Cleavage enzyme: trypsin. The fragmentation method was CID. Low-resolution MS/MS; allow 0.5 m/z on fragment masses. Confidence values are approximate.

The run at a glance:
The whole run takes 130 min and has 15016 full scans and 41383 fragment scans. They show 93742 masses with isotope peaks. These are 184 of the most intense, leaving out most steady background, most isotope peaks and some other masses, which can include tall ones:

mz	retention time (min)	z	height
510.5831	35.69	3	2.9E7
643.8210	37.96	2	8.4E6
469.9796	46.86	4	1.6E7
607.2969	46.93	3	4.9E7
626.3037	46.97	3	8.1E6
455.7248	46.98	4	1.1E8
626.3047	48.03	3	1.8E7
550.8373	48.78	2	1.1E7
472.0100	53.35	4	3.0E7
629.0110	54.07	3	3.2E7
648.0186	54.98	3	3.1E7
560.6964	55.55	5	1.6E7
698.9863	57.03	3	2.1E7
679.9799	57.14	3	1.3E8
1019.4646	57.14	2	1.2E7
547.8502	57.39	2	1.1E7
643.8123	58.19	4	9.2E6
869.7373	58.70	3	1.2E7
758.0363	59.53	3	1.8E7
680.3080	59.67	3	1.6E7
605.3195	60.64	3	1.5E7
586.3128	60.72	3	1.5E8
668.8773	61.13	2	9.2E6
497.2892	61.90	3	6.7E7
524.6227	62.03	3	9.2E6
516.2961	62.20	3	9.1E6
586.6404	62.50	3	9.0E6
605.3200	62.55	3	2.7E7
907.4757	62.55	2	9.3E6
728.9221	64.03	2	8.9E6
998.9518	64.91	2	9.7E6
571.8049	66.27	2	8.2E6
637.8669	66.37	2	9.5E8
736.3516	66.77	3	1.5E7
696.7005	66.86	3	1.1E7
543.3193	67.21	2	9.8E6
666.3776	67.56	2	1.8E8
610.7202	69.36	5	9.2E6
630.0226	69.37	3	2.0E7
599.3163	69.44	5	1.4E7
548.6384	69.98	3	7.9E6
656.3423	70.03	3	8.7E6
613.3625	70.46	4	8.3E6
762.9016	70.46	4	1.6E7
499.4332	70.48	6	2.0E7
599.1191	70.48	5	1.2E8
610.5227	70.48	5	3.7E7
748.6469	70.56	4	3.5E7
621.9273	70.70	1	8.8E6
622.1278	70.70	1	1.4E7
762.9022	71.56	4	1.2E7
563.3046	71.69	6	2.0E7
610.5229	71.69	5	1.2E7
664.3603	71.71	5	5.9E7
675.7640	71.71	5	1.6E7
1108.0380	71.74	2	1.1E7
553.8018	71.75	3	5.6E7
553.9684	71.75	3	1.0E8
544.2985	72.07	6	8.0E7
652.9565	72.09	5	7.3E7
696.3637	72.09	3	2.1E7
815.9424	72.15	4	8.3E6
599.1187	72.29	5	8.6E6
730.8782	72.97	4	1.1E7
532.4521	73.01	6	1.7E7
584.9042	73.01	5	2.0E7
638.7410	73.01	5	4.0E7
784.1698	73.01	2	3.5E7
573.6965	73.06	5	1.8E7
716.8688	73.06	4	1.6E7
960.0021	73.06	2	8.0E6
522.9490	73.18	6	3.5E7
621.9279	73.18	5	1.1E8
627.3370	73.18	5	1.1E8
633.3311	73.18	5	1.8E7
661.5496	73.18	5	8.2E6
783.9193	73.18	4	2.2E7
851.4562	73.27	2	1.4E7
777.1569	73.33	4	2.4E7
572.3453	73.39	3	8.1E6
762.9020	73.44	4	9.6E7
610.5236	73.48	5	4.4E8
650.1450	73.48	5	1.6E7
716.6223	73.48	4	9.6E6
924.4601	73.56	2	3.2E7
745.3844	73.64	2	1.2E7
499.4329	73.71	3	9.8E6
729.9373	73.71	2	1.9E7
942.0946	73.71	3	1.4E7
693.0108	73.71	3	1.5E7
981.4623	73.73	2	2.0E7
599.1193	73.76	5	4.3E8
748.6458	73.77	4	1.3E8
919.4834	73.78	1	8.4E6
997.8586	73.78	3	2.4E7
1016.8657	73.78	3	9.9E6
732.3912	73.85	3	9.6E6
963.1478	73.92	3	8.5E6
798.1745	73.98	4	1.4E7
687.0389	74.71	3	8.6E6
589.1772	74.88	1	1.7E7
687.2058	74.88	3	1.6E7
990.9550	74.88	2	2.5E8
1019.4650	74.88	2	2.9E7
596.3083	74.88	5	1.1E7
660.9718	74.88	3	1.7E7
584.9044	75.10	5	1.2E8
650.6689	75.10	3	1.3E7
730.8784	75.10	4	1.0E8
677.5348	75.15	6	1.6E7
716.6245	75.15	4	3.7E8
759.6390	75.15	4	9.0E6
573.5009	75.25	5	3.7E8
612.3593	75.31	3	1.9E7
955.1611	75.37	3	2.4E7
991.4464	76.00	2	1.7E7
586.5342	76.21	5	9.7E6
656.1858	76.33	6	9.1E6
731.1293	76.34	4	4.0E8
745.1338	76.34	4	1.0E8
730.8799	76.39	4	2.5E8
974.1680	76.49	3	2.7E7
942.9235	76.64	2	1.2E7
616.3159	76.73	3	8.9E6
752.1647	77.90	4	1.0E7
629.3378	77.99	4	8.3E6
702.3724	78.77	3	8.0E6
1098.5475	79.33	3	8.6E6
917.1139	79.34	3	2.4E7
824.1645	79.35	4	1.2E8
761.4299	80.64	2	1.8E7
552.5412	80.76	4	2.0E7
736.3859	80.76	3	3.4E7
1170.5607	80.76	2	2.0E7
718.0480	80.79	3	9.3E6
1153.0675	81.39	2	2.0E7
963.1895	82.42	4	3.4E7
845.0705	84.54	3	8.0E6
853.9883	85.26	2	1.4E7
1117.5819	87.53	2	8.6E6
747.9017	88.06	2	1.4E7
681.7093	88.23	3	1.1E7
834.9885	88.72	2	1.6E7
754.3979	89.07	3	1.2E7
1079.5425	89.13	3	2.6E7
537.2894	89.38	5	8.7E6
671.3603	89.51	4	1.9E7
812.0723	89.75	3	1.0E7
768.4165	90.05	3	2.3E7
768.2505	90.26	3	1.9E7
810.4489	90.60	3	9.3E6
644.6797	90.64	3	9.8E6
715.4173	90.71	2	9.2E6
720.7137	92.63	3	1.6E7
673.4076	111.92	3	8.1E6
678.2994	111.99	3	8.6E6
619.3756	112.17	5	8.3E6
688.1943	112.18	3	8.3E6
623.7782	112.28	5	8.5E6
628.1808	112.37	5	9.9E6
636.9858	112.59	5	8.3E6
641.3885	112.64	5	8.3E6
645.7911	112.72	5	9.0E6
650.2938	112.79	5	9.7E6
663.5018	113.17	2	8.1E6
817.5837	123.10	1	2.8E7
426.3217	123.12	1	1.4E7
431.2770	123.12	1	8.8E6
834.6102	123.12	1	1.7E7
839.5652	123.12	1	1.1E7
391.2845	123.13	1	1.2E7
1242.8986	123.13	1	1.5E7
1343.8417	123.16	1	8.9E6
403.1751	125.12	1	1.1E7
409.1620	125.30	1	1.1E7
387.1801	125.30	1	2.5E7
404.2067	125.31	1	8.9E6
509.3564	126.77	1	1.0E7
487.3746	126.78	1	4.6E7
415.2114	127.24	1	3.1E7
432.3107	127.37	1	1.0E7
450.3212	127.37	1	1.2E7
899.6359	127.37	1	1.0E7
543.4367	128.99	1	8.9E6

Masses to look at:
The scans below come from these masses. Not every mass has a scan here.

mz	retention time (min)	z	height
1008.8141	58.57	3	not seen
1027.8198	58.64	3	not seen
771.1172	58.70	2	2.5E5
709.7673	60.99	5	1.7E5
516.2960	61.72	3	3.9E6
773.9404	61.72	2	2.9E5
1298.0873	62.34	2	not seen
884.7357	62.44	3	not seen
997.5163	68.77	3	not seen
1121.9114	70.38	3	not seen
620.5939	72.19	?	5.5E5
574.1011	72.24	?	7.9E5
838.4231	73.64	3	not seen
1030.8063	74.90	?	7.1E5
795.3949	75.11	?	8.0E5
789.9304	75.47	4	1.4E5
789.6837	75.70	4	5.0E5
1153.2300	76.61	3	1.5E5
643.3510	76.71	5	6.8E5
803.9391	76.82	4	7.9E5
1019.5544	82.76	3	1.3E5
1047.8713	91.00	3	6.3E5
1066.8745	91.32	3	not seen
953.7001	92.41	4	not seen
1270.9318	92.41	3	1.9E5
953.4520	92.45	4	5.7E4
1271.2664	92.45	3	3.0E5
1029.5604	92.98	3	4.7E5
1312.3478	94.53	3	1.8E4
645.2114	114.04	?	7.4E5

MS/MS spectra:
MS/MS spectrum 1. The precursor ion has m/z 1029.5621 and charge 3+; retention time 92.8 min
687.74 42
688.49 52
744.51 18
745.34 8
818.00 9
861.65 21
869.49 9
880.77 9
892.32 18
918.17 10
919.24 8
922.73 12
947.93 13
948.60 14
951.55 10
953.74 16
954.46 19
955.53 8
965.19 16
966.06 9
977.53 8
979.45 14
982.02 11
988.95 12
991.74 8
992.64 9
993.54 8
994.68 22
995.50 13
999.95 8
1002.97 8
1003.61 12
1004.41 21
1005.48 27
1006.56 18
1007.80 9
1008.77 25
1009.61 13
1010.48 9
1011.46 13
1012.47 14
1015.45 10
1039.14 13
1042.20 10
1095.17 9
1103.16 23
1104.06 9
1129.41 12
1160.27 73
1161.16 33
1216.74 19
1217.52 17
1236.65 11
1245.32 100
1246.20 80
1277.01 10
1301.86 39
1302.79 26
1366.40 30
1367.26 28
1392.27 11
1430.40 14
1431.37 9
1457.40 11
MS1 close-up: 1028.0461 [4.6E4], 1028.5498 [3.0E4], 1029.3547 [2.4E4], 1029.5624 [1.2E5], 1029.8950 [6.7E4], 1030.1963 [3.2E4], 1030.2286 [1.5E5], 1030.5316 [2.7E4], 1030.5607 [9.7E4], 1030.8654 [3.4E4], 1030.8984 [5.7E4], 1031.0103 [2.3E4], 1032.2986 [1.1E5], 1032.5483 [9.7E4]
Top candidate: NLQELGLNQNQLSFLPANLFSSLRELK 0.99
Fragment ions:
ion	m/z
y(22)++	1245.32
y(20)++	1160.27
y(23)++	1301.86
y(24)++	1366.40
y(19)++	1103.16
y(15)++	861.65
y(21)++	1216.74
y(13)++	744.51
y(25)++	1430.40
y(8)	979.45
y(18)++	1039.14
y(17)++	982.02
y(16)++	918.17
y(14)++	818.00
y(26)+++	991.74

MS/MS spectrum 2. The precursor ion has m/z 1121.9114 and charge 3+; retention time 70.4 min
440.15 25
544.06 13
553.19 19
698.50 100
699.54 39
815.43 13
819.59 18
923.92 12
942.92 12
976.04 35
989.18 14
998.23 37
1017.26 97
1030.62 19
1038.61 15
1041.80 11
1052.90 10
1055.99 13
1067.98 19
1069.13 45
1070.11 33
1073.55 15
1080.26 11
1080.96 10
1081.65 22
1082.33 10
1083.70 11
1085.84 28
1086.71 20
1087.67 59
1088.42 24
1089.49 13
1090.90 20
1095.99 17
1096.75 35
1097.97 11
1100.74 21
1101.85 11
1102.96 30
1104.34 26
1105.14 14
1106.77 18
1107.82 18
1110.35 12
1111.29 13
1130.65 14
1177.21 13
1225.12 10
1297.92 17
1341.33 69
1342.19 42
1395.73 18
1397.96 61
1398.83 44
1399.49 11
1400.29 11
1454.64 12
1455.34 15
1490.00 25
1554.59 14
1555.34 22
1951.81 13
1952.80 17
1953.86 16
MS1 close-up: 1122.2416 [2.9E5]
Top candidate: unknown

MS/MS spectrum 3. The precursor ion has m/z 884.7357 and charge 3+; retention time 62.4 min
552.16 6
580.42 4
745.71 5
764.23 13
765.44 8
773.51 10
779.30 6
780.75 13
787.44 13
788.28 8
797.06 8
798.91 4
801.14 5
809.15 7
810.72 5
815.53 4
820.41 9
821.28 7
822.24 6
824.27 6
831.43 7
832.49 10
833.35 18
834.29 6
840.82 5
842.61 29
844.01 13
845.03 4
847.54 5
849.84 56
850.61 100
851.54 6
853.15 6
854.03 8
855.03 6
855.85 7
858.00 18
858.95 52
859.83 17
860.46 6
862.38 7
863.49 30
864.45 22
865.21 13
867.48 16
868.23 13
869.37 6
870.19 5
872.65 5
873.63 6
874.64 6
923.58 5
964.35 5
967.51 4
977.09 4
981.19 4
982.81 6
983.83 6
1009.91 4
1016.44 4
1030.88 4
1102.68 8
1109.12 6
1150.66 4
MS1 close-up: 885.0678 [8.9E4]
Top candidate: [Carbamidomethyl]-GTEFAESADAALQSDPALQDAGDTSK 0.35
Fragment ions:
ion	m/z
b(8) or b(17)-H2O++	850.61
b(8)-H2O	832.49
y(15)++	773.51
y(11)	1102.68
b(7)	779.30

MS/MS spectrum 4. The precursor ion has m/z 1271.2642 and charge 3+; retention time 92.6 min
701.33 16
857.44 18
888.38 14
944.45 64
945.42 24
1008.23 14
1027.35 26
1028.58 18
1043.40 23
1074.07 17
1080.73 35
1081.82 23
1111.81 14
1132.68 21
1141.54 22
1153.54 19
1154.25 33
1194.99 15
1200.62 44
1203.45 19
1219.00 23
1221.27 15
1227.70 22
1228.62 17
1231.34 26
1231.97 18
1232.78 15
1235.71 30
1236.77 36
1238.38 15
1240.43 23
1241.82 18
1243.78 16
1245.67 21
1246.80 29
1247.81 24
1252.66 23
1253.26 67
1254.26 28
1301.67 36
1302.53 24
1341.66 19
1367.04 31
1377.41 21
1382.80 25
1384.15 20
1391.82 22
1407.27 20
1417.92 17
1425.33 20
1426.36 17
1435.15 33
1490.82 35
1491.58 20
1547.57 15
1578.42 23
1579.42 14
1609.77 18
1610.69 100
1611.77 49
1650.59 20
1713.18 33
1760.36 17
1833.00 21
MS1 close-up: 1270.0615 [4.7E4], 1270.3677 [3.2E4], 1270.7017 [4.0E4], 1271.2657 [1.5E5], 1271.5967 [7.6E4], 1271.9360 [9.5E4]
Top candidate: DSEQVDSWMSRQEAFLENEDLGNSVGSVEALLQK via the M+1 peak 0.85
Fragment ions:
ion	m/z
y(9)	944.45
y(23)-H2O++	1236.77
y(13)	1301.67
y(25)++	1367.04
y(9) isotope	945.42
y(13) isotope	1302.53
y(10)	1043.40
y(12)-NH3	1227.70
b(19)++	1141.54
y(23)++	1245.67
b(19)-H2O++	1132.68
b(33)++	1833.00
b(25)-H2O++	1425.33
y(12)-NH3 isotope	1228.62
y(6)	701.33
y(19)++	1008.23

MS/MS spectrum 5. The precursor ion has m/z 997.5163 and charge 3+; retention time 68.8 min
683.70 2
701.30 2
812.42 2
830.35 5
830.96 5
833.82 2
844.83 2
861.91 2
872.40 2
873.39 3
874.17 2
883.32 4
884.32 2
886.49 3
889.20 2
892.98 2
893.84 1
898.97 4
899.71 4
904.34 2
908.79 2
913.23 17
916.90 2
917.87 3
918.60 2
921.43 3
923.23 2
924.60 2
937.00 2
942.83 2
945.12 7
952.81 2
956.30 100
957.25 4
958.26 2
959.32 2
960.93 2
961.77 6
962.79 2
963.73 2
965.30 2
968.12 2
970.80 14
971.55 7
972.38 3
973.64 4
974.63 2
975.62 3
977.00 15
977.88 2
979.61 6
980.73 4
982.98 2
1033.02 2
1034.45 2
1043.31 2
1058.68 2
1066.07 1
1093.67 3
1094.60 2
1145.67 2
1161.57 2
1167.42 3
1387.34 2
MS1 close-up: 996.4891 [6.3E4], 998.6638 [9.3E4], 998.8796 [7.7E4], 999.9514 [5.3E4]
Top candidate: RQVSTEPSSTSSSSSDPILDLNISLAVAK via the M+1 peak 0.25; or RQ[Deamidated]VSTEPSSTSSSSSDPILDLNISLAVAK 0.05
Fragment ions for the leading candidate:
ion	m/z
b(16)++	812.42

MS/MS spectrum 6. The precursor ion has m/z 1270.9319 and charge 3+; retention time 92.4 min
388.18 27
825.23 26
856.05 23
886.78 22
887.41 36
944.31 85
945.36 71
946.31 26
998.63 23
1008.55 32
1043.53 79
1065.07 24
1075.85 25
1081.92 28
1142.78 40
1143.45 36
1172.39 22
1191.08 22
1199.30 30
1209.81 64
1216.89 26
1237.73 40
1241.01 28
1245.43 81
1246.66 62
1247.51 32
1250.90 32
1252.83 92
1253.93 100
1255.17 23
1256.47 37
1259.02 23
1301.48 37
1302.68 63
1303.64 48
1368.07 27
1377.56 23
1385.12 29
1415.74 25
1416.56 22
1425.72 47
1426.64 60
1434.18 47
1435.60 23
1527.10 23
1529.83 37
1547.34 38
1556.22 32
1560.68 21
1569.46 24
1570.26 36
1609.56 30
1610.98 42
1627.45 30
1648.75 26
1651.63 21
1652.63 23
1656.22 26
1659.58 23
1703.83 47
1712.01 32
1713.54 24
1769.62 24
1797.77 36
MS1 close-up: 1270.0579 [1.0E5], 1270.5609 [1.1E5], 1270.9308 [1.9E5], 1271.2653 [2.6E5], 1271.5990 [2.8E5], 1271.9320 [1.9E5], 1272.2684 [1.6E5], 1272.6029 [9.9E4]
Top candidate: DSEQVDSWMSRQEAFLENEDLGNSVGSVEALLQK 0.90
Fragment ions:
ion	m/z
y(9)	944.31
y(23)++	1245.43
y(10)	1043.53
b(25)++	1434.18
y(13)	1301.48
y(15)	1529.83
y(8)	887.41
b(31)++	1712.01
b(20)++	1199.30
y(20)++	1081.92
y(3)	388.18
b(30)++	1656.22
b(14)++	825.23
y(28)++	1569.46
y(17)++	886.78
y(22)-H2O++	1172.39

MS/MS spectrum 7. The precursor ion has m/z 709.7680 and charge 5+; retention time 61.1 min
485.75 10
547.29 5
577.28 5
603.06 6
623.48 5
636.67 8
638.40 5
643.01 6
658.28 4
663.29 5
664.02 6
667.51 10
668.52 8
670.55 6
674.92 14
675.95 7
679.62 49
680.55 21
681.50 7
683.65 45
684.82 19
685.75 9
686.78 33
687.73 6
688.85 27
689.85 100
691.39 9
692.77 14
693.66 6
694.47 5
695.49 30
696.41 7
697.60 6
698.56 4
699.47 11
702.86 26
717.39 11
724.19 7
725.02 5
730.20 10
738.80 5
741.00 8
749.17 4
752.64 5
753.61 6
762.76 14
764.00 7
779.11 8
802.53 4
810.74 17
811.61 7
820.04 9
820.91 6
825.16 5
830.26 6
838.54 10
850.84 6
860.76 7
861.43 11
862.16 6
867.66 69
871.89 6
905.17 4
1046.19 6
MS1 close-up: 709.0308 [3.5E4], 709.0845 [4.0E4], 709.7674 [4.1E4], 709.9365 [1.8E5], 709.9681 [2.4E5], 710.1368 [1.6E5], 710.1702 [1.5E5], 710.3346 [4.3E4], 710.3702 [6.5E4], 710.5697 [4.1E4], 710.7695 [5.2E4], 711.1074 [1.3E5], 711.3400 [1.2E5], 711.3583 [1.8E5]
Top candidate: [Carbamidomethyl]-FHRPIGLRIPLPPSWTDNPRDSGEGDTTSLR 0.20; or FH[Carbamidomethyl]RPIGLRIPLPPSWTDNPRDSGEGDTTSLR 0.10
The doubt is over which residue is modified.
Fragment ions for the leading candidate:
ion	m/z
b(11)++	679.62
y(15)++	810.74
y(20)+++	730.20
b(14)++	820.04
b(5)-NH3	691.39

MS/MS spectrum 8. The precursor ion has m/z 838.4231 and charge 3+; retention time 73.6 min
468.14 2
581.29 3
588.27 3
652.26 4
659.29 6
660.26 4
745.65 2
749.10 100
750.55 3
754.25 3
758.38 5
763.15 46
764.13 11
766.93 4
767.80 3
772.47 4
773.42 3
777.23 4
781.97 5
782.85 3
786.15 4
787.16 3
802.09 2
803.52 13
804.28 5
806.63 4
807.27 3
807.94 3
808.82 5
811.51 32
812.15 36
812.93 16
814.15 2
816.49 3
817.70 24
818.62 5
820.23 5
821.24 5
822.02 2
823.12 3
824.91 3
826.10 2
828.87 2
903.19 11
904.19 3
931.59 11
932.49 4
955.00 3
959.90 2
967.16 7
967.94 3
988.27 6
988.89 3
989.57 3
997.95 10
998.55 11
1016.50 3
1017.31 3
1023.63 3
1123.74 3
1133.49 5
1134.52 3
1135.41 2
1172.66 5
Top candidate: [Carbamidomethyl]-IPEALAGPPNDFGLFLSDDDPKK 0.30
Fragment ions:
ion	m/z
y(13)++	749.10
y(17)++	931.59
y(16)++	903.19
b(6)	652.26
b(5)	581.29
b(4)	468.14

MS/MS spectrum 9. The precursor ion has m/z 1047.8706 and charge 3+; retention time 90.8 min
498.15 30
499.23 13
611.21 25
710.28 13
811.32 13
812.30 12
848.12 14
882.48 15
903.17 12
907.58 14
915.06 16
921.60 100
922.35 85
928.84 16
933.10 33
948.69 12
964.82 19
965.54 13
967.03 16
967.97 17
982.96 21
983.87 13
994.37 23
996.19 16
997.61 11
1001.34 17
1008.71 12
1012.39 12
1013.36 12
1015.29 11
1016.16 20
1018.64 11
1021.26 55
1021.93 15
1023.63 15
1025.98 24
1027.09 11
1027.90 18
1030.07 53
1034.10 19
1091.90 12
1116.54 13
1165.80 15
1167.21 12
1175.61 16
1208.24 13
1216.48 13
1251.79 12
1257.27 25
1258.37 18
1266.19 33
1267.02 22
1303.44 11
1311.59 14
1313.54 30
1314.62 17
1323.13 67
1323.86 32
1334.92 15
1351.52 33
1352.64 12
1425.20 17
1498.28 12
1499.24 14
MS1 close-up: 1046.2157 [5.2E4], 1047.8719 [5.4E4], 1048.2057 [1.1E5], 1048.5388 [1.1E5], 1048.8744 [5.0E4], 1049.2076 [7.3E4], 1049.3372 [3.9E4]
Top candidate: RTGPAATTLSDTAAAESLVDSSEVTVIGFFK 0.90
Fragment ions:
ion	m/z
b(27)++	1323.13
b(28)++	1351.52
b(26)++	1266.19
b(27)-H2O++	1313.54
y(4)	498.15
y(5)	611.21
b(26)-H2O++	1257.27
b(20)++	964.82
b(19)++	907.58
y(12)-NH3	1311.59
y(6)	710.28
b(25)++	1216.48
b(23)++	1116.54
y(7)	811.32
y(4) isotope	499.23
b(21)++	1008.71
b(30)++	1498.28

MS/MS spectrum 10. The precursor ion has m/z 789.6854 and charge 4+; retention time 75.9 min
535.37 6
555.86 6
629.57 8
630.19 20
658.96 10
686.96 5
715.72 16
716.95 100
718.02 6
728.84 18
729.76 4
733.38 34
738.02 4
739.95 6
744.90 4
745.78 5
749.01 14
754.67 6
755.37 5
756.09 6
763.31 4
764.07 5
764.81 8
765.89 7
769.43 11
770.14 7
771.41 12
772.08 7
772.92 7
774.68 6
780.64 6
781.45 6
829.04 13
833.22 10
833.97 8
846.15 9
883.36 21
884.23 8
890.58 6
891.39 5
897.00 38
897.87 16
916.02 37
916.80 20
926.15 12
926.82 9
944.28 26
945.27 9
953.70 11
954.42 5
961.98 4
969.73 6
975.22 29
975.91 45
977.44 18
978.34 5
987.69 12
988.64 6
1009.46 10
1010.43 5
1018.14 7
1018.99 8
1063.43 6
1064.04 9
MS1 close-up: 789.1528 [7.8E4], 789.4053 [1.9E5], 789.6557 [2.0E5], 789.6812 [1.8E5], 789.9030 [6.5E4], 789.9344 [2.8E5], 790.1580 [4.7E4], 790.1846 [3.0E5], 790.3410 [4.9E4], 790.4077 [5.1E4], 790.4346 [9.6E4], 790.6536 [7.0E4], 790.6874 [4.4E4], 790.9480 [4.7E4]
Top candidate: IIALGPTGAQFLSPVIVEIPHFASHGRGDR 0.90
Fragment ions:
ion	m/z
y(25)+++	897.00
y(26)+++	916.02
b(15)++	733.38
y(17)++	944.28
y(28)+++	977.44
y(18)++	987.69
y(27)+++	953.70
y(18)+++	658.96
y(15)++	846.15

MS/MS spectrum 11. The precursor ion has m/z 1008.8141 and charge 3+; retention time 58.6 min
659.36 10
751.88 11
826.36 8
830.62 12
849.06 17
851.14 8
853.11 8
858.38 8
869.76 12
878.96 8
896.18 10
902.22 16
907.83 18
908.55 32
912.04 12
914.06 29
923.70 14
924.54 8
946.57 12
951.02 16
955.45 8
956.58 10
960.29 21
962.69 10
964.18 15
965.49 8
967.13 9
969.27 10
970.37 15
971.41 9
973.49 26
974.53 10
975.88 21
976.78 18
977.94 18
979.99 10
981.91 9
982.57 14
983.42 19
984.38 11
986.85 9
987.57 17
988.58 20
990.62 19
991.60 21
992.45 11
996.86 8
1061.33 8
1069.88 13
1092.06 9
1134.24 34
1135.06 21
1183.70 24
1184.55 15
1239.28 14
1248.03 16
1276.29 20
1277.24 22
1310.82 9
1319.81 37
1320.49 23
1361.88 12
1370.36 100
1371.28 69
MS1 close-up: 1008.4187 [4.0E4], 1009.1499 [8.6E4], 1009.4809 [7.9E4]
Top candidate: VWTSGQVEEYDLDADDINSRVEMKPK 0.90
Fragment ions:
ion	m/z
y(24)++	1370.36
y(23)++	1319.81
y(19)++	1134.24
y(20)++ or y(10)-H2O	1183.70
y(22)++	1276.29
y(16)++	923.70
y(18)++ or b(19)++	1069.88
y(13)++	751.88
b(6)	659.36
y(8)-H2O	956.58
b(17)++	969.27

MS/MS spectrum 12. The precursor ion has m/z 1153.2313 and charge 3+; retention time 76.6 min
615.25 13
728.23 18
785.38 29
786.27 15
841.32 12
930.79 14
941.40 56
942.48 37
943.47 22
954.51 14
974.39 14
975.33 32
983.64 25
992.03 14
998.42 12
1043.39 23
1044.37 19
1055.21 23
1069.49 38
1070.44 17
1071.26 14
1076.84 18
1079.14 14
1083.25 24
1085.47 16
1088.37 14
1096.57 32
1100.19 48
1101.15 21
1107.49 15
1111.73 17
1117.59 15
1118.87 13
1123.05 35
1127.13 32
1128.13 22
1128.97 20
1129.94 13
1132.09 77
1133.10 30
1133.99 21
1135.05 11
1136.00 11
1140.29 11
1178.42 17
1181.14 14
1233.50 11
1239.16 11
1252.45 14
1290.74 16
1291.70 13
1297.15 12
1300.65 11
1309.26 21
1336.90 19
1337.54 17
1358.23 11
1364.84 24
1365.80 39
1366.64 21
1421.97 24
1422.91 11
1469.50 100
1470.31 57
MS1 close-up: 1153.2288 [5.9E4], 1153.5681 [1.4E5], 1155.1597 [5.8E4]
Top candidate: [Carbamidomethyl]-IEGSDKVPVDPATYGQFYGGDSYIILYNYR 0.35
Fragment ions:
ion	m/z
b(25)++	1365.80
y(29)+++ or y(18)++	1096.57
b(24)++	1309.26
y(23)++	1336.90
y(5)	728.23
y(8)	1117.59
y(20)++	1181.14
b(23)++	1252.45
y(7)	954.51
y(4)	615.25
y(6)	841.32

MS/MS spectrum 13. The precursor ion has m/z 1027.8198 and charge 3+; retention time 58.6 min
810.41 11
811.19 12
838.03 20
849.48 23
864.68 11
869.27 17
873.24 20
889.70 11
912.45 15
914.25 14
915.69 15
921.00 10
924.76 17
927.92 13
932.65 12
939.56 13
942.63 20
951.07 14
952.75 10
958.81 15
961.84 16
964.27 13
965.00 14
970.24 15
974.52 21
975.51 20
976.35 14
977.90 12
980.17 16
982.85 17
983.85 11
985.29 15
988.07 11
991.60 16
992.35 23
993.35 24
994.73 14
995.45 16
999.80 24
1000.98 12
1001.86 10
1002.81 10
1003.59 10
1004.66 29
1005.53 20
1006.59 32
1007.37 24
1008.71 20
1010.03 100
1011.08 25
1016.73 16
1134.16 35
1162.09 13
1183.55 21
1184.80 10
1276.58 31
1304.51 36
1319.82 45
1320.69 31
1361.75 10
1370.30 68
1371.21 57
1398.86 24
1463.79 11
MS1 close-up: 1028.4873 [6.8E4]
Top candidate: unknown

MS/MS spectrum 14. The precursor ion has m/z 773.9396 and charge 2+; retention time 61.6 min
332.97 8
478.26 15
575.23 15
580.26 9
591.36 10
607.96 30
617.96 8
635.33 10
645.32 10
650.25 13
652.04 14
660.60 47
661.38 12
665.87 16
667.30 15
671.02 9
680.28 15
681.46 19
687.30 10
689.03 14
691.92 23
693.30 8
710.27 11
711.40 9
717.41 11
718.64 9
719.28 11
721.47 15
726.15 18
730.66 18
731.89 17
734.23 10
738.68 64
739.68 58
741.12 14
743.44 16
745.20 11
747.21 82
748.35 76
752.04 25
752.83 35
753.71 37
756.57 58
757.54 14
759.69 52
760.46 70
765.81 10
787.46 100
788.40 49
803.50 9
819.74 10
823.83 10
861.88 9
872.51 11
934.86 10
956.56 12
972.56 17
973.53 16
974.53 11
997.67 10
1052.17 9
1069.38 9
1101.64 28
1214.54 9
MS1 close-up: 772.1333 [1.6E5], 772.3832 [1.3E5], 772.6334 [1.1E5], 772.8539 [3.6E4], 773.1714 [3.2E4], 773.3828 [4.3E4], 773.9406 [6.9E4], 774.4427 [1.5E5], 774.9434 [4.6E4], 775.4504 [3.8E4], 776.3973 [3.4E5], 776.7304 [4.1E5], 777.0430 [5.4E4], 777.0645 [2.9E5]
Top candidate: ANFLEK[Carbamidomethyl]PVLGFVR 0.90
Fragment ions:
ion	m/z
y(7)	787.46
b(6)	760.46
y(12)++	738.68
y(7) isotope	788.40
y(10)++	607.96
y(9)	1101.64
y(11)++	681.46
y(8)	972.56
b(6)-NH3	743.44
y(4)	478.26
b(5)	575.23
b(8)	956.56
y(5)	591.36

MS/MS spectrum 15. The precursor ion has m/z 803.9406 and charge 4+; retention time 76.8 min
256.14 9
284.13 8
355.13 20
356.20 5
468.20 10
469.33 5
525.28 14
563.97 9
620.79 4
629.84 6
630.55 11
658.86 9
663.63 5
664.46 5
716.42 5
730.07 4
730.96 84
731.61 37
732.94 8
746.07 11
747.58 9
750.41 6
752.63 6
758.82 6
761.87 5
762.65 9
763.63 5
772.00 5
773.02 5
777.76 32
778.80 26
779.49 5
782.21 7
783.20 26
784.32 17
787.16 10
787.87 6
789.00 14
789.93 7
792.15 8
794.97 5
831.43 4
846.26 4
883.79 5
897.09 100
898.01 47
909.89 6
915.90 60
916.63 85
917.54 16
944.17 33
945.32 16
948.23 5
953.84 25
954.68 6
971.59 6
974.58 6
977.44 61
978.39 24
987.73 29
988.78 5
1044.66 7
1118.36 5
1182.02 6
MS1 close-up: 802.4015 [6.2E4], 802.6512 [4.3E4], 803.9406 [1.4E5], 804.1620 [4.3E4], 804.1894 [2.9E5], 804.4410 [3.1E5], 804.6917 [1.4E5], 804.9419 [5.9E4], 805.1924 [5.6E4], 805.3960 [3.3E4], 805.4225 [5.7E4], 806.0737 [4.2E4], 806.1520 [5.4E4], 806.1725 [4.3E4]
Top candidate: [Carbamidomethyl]-IIALGPTGAQFLSPVIVEIPHFASHGRGDR 0.30
Fragment ions:
ion	m/z
y(25)+++	897.09
y(28)+++	977.44
y(26)+++	915.90
y(17)++	944.17
y(18)++	987.73
y(27)+++	953.84
b(3)	355.13
b(5)	525.28
b(4)	468.20
a(2)	256.14
y(18)+++	658.86
b(11)++	563.97
b(2)	284.13
b(3) isotope	356.20
b(15)++	761.87

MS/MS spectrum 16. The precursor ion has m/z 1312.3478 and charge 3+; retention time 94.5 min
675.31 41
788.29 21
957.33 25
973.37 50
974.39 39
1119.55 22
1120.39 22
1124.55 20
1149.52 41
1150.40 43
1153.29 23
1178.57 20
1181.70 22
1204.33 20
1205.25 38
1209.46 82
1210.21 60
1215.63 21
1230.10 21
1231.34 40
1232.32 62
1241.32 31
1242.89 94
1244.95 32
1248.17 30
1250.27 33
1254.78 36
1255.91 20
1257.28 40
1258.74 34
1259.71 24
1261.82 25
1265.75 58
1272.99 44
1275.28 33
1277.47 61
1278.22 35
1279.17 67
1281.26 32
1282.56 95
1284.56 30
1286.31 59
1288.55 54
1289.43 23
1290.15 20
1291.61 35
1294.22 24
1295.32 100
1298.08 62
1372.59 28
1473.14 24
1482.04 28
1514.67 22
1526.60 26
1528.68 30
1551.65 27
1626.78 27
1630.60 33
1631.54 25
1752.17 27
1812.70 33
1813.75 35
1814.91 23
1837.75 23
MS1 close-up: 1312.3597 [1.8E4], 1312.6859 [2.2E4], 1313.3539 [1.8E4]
Top candidate: STLLATIQEHGYPTINLGIVGDNPDDLLNALNEGISR via the M+1 peak 0.45; or STLLATIQEHGYPTINLGIVGDN[Deamidated]PDDLLNALNEGISR 0.05
Fragment ions for the leading candidate:
ion	m/z
y(9)	973.37
y(32)+++	1150.40
y(6)	675.31
y(9) isotope	974.39
y(17) isotope	1813.75
y(17)	1812.70
b(31)++	1630.60
b(33)++	1752.17
y(14)	1526.60
b(9)	957.33
y(11)-H2O	1181.70
y(7)	788.29

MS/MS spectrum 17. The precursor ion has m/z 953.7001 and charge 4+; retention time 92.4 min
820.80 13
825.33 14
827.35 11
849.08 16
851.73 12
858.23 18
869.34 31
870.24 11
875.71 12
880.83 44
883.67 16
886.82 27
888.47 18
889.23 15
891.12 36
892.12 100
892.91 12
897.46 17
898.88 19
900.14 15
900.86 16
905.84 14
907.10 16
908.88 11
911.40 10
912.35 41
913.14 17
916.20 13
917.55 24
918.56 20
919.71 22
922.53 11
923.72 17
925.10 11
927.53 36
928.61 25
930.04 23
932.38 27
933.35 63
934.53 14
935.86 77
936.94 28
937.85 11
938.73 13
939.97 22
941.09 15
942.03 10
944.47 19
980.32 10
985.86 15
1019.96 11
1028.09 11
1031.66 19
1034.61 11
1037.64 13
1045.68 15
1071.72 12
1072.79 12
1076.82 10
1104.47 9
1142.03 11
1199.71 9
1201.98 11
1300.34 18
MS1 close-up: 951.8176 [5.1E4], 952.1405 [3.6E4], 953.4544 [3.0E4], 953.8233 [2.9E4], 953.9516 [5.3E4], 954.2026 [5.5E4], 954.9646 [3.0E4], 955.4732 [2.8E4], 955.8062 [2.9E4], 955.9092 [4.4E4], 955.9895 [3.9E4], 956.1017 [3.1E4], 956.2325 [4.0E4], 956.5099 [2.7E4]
Top candidate: DSEQVDSWMSRQEAFLENEDLGNSVGSVEALLQK via the M+1 peak 0.55
Fragment ions:
ion	m/z
y(9)	944.47
b(17)++	1019.96

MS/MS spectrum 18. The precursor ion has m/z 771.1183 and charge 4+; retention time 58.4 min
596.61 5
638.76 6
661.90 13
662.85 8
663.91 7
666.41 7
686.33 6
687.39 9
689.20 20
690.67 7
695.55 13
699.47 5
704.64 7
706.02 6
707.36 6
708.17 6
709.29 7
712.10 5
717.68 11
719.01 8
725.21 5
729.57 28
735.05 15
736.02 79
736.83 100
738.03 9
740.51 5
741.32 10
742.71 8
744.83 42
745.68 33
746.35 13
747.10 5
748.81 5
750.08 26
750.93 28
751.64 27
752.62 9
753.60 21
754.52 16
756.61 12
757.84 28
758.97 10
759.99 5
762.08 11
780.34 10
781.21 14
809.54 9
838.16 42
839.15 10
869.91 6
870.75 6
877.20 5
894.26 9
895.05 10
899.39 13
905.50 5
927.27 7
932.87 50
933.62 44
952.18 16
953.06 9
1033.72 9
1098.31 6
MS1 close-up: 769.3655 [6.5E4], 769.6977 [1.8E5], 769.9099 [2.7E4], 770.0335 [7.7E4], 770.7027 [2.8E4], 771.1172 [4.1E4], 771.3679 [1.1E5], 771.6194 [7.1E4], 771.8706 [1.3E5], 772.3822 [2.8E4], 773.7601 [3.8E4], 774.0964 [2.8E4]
Top candidate: VWTSGQVEEYDLDADDINSRVEM[Carbamidomethyl]KPK 0.20; or VWTSGQVEEYDLDADDINSRVEMK[Carbamidomethyl]PK 0.05; or VWTSGQVEEYDLDADDINSRVE[Carbamidomethyl]MKPK 0.05; or VWTSGQVEEYDLDADD[Carbamidomethyl]INSRVEMKPK 0.05
The doubt is over which residue is modified.
Fragment ions for the leading candidate:
ion	m/z
y(24)+++	932.87
y(14)++	838.16
y(12)++	744.83
y(5)	689.20
y(16)++	952.18
b(13)++	762.08
b(7)-NH3	741.32
y(13)++	780.34
y(17)++	1033.72

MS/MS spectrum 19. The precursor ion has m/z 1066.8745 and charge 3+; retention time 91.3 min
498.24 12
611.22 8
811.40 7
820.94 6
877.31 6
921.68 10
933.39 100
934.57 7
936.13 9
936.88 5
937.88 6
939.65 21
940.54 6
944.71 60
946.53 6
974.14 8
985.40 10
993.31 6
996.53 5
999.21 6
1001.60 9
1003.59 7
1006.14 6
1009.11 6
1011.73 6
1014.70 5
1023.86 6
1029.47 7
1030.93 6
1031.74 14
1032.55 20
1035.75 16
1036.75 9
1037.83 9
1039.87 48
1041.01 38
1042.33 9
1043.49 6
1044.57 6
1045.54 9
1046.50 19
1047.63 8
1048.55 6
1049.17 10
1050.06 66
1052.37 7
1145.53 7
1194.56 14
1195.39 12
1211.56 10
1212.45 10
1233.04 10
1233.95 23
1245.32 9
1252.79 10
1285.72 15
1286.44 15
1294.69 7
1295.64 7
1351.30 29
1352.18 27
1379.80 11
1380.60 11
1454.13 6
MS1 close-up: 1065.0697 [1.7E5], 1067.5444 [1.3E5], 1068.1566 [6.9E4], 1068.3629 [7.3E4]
Top candidate: [Carbamidomethyl]-RTGPAATTLSDTAAAESLVDSSEVTVIGFFK 0.30
Fragment ions:
ion	m/z
y(9)	1039.87
y(9) isotope	1041.01
b(27)++	1351.30
b(26)-H2O++ or y(25)-H2O++	1285.72
b(24)++	1194.56
y(4)	498.24
b(28)++	1379.80
b(12)-H2O	1211.56
b(25)++	1245.32
b(19)++	936.13
y(5) or b(6)	611.22
y(7)	811.40
b(17)-H2O++	820.94
b(10)-NH3	996.53

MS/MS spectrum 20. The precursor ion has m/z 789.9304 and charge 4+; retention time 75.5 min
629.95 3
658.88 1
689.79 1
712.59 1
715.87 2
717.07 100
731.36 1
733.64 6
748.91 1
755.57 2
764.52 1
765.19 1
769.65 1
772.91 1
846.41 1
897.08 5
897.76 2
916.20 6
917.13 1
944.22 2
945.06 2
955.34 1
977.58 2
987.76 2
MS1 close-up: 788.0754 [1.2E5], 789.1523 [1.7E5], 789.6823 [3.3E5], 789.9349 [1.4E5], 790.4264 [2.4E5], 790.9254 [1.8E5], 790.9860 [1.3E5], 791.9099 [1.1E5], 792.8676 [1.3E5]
Top candidate: no peptide assigned

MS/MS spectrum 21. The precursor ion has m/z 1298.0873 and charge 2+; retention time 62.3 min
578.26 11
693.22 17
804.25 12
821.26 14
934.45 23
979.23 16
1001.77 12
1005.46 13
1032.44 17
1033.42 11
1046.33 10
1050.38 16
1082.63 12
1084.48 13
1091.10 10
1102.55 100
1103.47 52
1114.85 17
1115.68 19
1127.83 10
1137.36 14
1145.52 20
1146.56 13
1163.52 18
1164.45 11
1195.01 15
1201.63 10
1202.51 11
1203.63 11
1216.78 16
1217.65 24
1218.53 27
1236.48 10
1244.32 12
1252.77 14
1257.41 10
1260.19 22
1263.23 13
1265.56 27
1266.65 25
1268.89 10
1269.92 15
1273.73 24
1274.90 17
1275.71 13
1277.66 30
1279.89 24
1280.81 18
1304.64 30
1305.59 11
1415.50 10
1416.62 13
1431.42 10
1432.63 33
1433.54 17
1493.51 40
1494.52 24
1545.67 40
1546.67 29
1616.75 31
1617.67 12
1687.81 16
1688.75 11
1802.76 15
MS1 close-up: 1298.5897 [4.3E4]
Top candidate: GTEFAESADAALQSDPALQDAGDTSK 0.99
Fragment ions:
ion	m/z
y(11)	1102.55
y(11) isotope	1103.47
y(15)	1545.67
b(15)	1493.51
y(14)	1432.63
y(16)	1616.75
y(13)	1304.64
y(15) isotope	1546.67
y(12)	1217.65
b(15) isotope	1494.52
y(9)	934.45
b(12)-H2O	1145.52
b(12)	1163.52
y(7)	693.22
b(11)-H2O	1032.44
y(14) isotope	1433.54
y(17)	1687.81
b(11)	1050.38
y(18)	1802.76
y(8)	821.26
b(12)-H2O isotope	1146.56
y(11)-H2O	1084.48
y(10)	1005.46
y(16) isotope	1617.67
b(12) isotope	1164.45
y(17) isotope	1688.75
b(11)-H2O isotope	1033.42
y(13) isotope	1305.59
y(6)	578.26

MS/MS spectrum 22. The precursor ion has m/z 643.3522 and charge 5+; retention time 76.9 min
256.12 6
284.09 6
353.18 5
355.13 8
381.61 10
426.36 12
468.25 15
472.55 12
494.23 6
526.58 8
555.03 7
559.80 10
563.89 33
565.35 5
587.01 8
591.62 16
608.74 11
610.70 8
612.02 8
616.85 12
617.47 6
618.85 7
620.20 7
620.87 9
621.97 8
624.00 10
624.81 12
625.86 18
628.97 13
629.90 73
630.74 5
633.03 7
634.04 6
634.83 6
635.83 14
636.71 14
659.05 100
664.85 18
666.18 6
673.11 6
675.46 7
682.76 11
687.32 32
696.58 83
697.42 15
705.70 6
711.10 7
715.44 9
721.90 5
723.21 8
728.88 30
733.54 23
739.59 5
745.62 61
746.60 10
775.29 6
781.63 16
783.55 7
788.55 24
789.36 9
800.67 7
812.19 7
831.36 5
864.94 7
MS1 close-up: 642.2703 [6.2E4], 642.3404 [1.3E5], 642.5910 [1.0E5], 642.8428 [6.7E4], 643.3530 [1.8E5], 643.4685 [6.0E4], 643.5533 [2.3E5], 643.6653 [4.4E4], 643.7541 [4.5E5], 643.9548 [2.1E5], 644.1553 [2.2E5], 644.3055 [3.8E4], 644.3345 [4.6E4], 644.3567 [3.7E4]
Top candidate: none found

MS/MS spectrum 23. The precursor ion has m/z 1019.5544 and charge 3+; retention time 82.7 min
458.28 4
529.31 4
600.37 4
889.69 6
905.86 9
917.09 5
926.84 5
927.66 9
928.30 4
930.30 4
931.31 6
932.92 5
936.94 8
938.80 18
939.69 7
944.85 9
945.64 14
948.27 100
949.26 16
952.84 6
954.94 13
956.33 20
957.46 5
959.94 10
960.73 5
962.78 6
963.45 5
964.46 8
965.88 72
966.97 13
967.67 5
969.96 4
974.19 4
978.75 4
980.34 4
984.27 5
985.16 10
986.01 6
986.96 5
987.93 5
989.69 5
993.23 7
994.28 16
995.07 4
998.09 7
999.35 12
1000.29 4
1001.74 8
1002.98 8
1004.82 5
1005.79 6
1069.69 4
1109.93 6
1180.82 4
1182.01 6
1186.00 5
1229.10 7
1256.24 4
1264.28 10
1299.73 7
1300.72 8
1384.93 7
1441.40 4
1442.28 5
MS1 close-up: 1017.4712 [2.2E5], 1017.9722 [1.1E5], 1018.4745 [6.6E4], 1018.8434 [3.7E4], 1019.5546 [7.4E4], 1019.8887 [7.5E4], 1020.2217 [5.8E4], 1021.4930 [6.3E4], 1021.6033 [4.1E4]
Top candidate: LIVQPNTRLEGSEVQLVEYEASAAGLIR via the M+1 peak 0.45
Fragment ions:
ion	m/z
b(17)++	938.80
b(23)++	1264.28
b(24)++	1299.73
b(26)++	1384.93
b(16)++	889.69
b(27)++	1441.40
y(5)	529.31
y(6)	600.37
y(4)	458.28

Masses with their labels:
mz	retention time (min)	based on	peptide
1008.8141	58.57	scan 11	VWTSGQVEEYDLDADDINSRVEMKPK
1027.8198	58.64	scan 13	unknown
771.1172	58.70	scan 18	VWTSGQVEEYDLDADDINSRVEM[Carbamidomethyl]KPK (only a guess)
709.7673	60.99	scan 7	[Carbamidomethyl]-FHRPIGLRIPLPPSWTDNPRDSGEGDTTSLR (only a guess)
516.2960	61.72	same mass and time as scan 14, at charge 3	ANFLEK[Carbamidomethyl]PVLGFVR
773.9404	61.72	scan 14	ANFLEK[Carbamidomethyl]PVLGFVR
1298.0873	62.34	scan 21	GTEFAESADAALQSDPALQDAGDTSK
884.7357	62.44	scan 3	[Carbamidomethyl]-GTEFAESADAALQSDPALQDAGDTSK (only a guess)
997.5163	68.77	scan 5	RQVSTEPSSTSSSSSDPILDLNISLAVAK via the M+1 peak (only a guess)
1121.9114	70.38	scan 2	unknown
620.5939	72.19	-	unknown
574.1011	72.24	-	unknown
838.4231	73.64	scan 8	[Carbamidomethyl]-IPEALAGPPNDFGLFLSDDDPKK (only a guess)
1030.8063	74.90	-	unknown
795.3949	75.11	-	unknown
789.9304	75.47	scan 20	unknown
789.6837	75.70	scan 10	IIALGPTGAQFLSPVIVEIPHFASHGRGDR
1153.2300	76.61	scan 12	[Carbamidomethyl]-IEGSDKVPVDPATYGQFYGGDSYIILYNYR (only a guess)
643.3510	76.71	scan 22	unknown
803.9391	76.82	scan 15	[Carbamidomethyl]-IIALGPTGAQFLSPVIVEIPHFASHGRGDR (only a guess)
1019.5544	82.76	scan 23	LIVQPNTRLEGSEVQLVEYEASAAGLIR via the M+1 peak (only a guess)
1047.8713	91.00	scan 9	RTGPAATTLSDTAAAESLVDSSEVTVIGFFK
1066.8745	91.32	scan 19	[Carbamidomethyl]-RTGPAATTLSDTAAAESLVDSSEVTVIGFFK (only a guess)
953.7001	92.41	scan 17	DSEQVDSWMSRQEAFLENEDLGNSVGSVEALLQK via the M+1 peak (uncertain)
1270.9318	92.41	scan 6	DSEQVDSWMSRQEAFLENEDLGNSVGSVEALLQK
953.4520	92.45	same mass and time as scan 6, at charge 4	DSEQVDSWMSRQEAFLENEDLGNSVGSVEALLQK
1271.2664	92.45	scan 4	DSEQVDSWMSRQEAFLENEDLGNSVGSVEALLQK via the M+1 peak
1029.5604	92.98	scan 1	NLQELGLNQNQLSFLPANLFSSLRELK
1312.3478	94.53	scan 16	STLLATIQEHGYPTINLGIVGDNPDDLLNALNEGISR via the M+1 peak (only a guess)
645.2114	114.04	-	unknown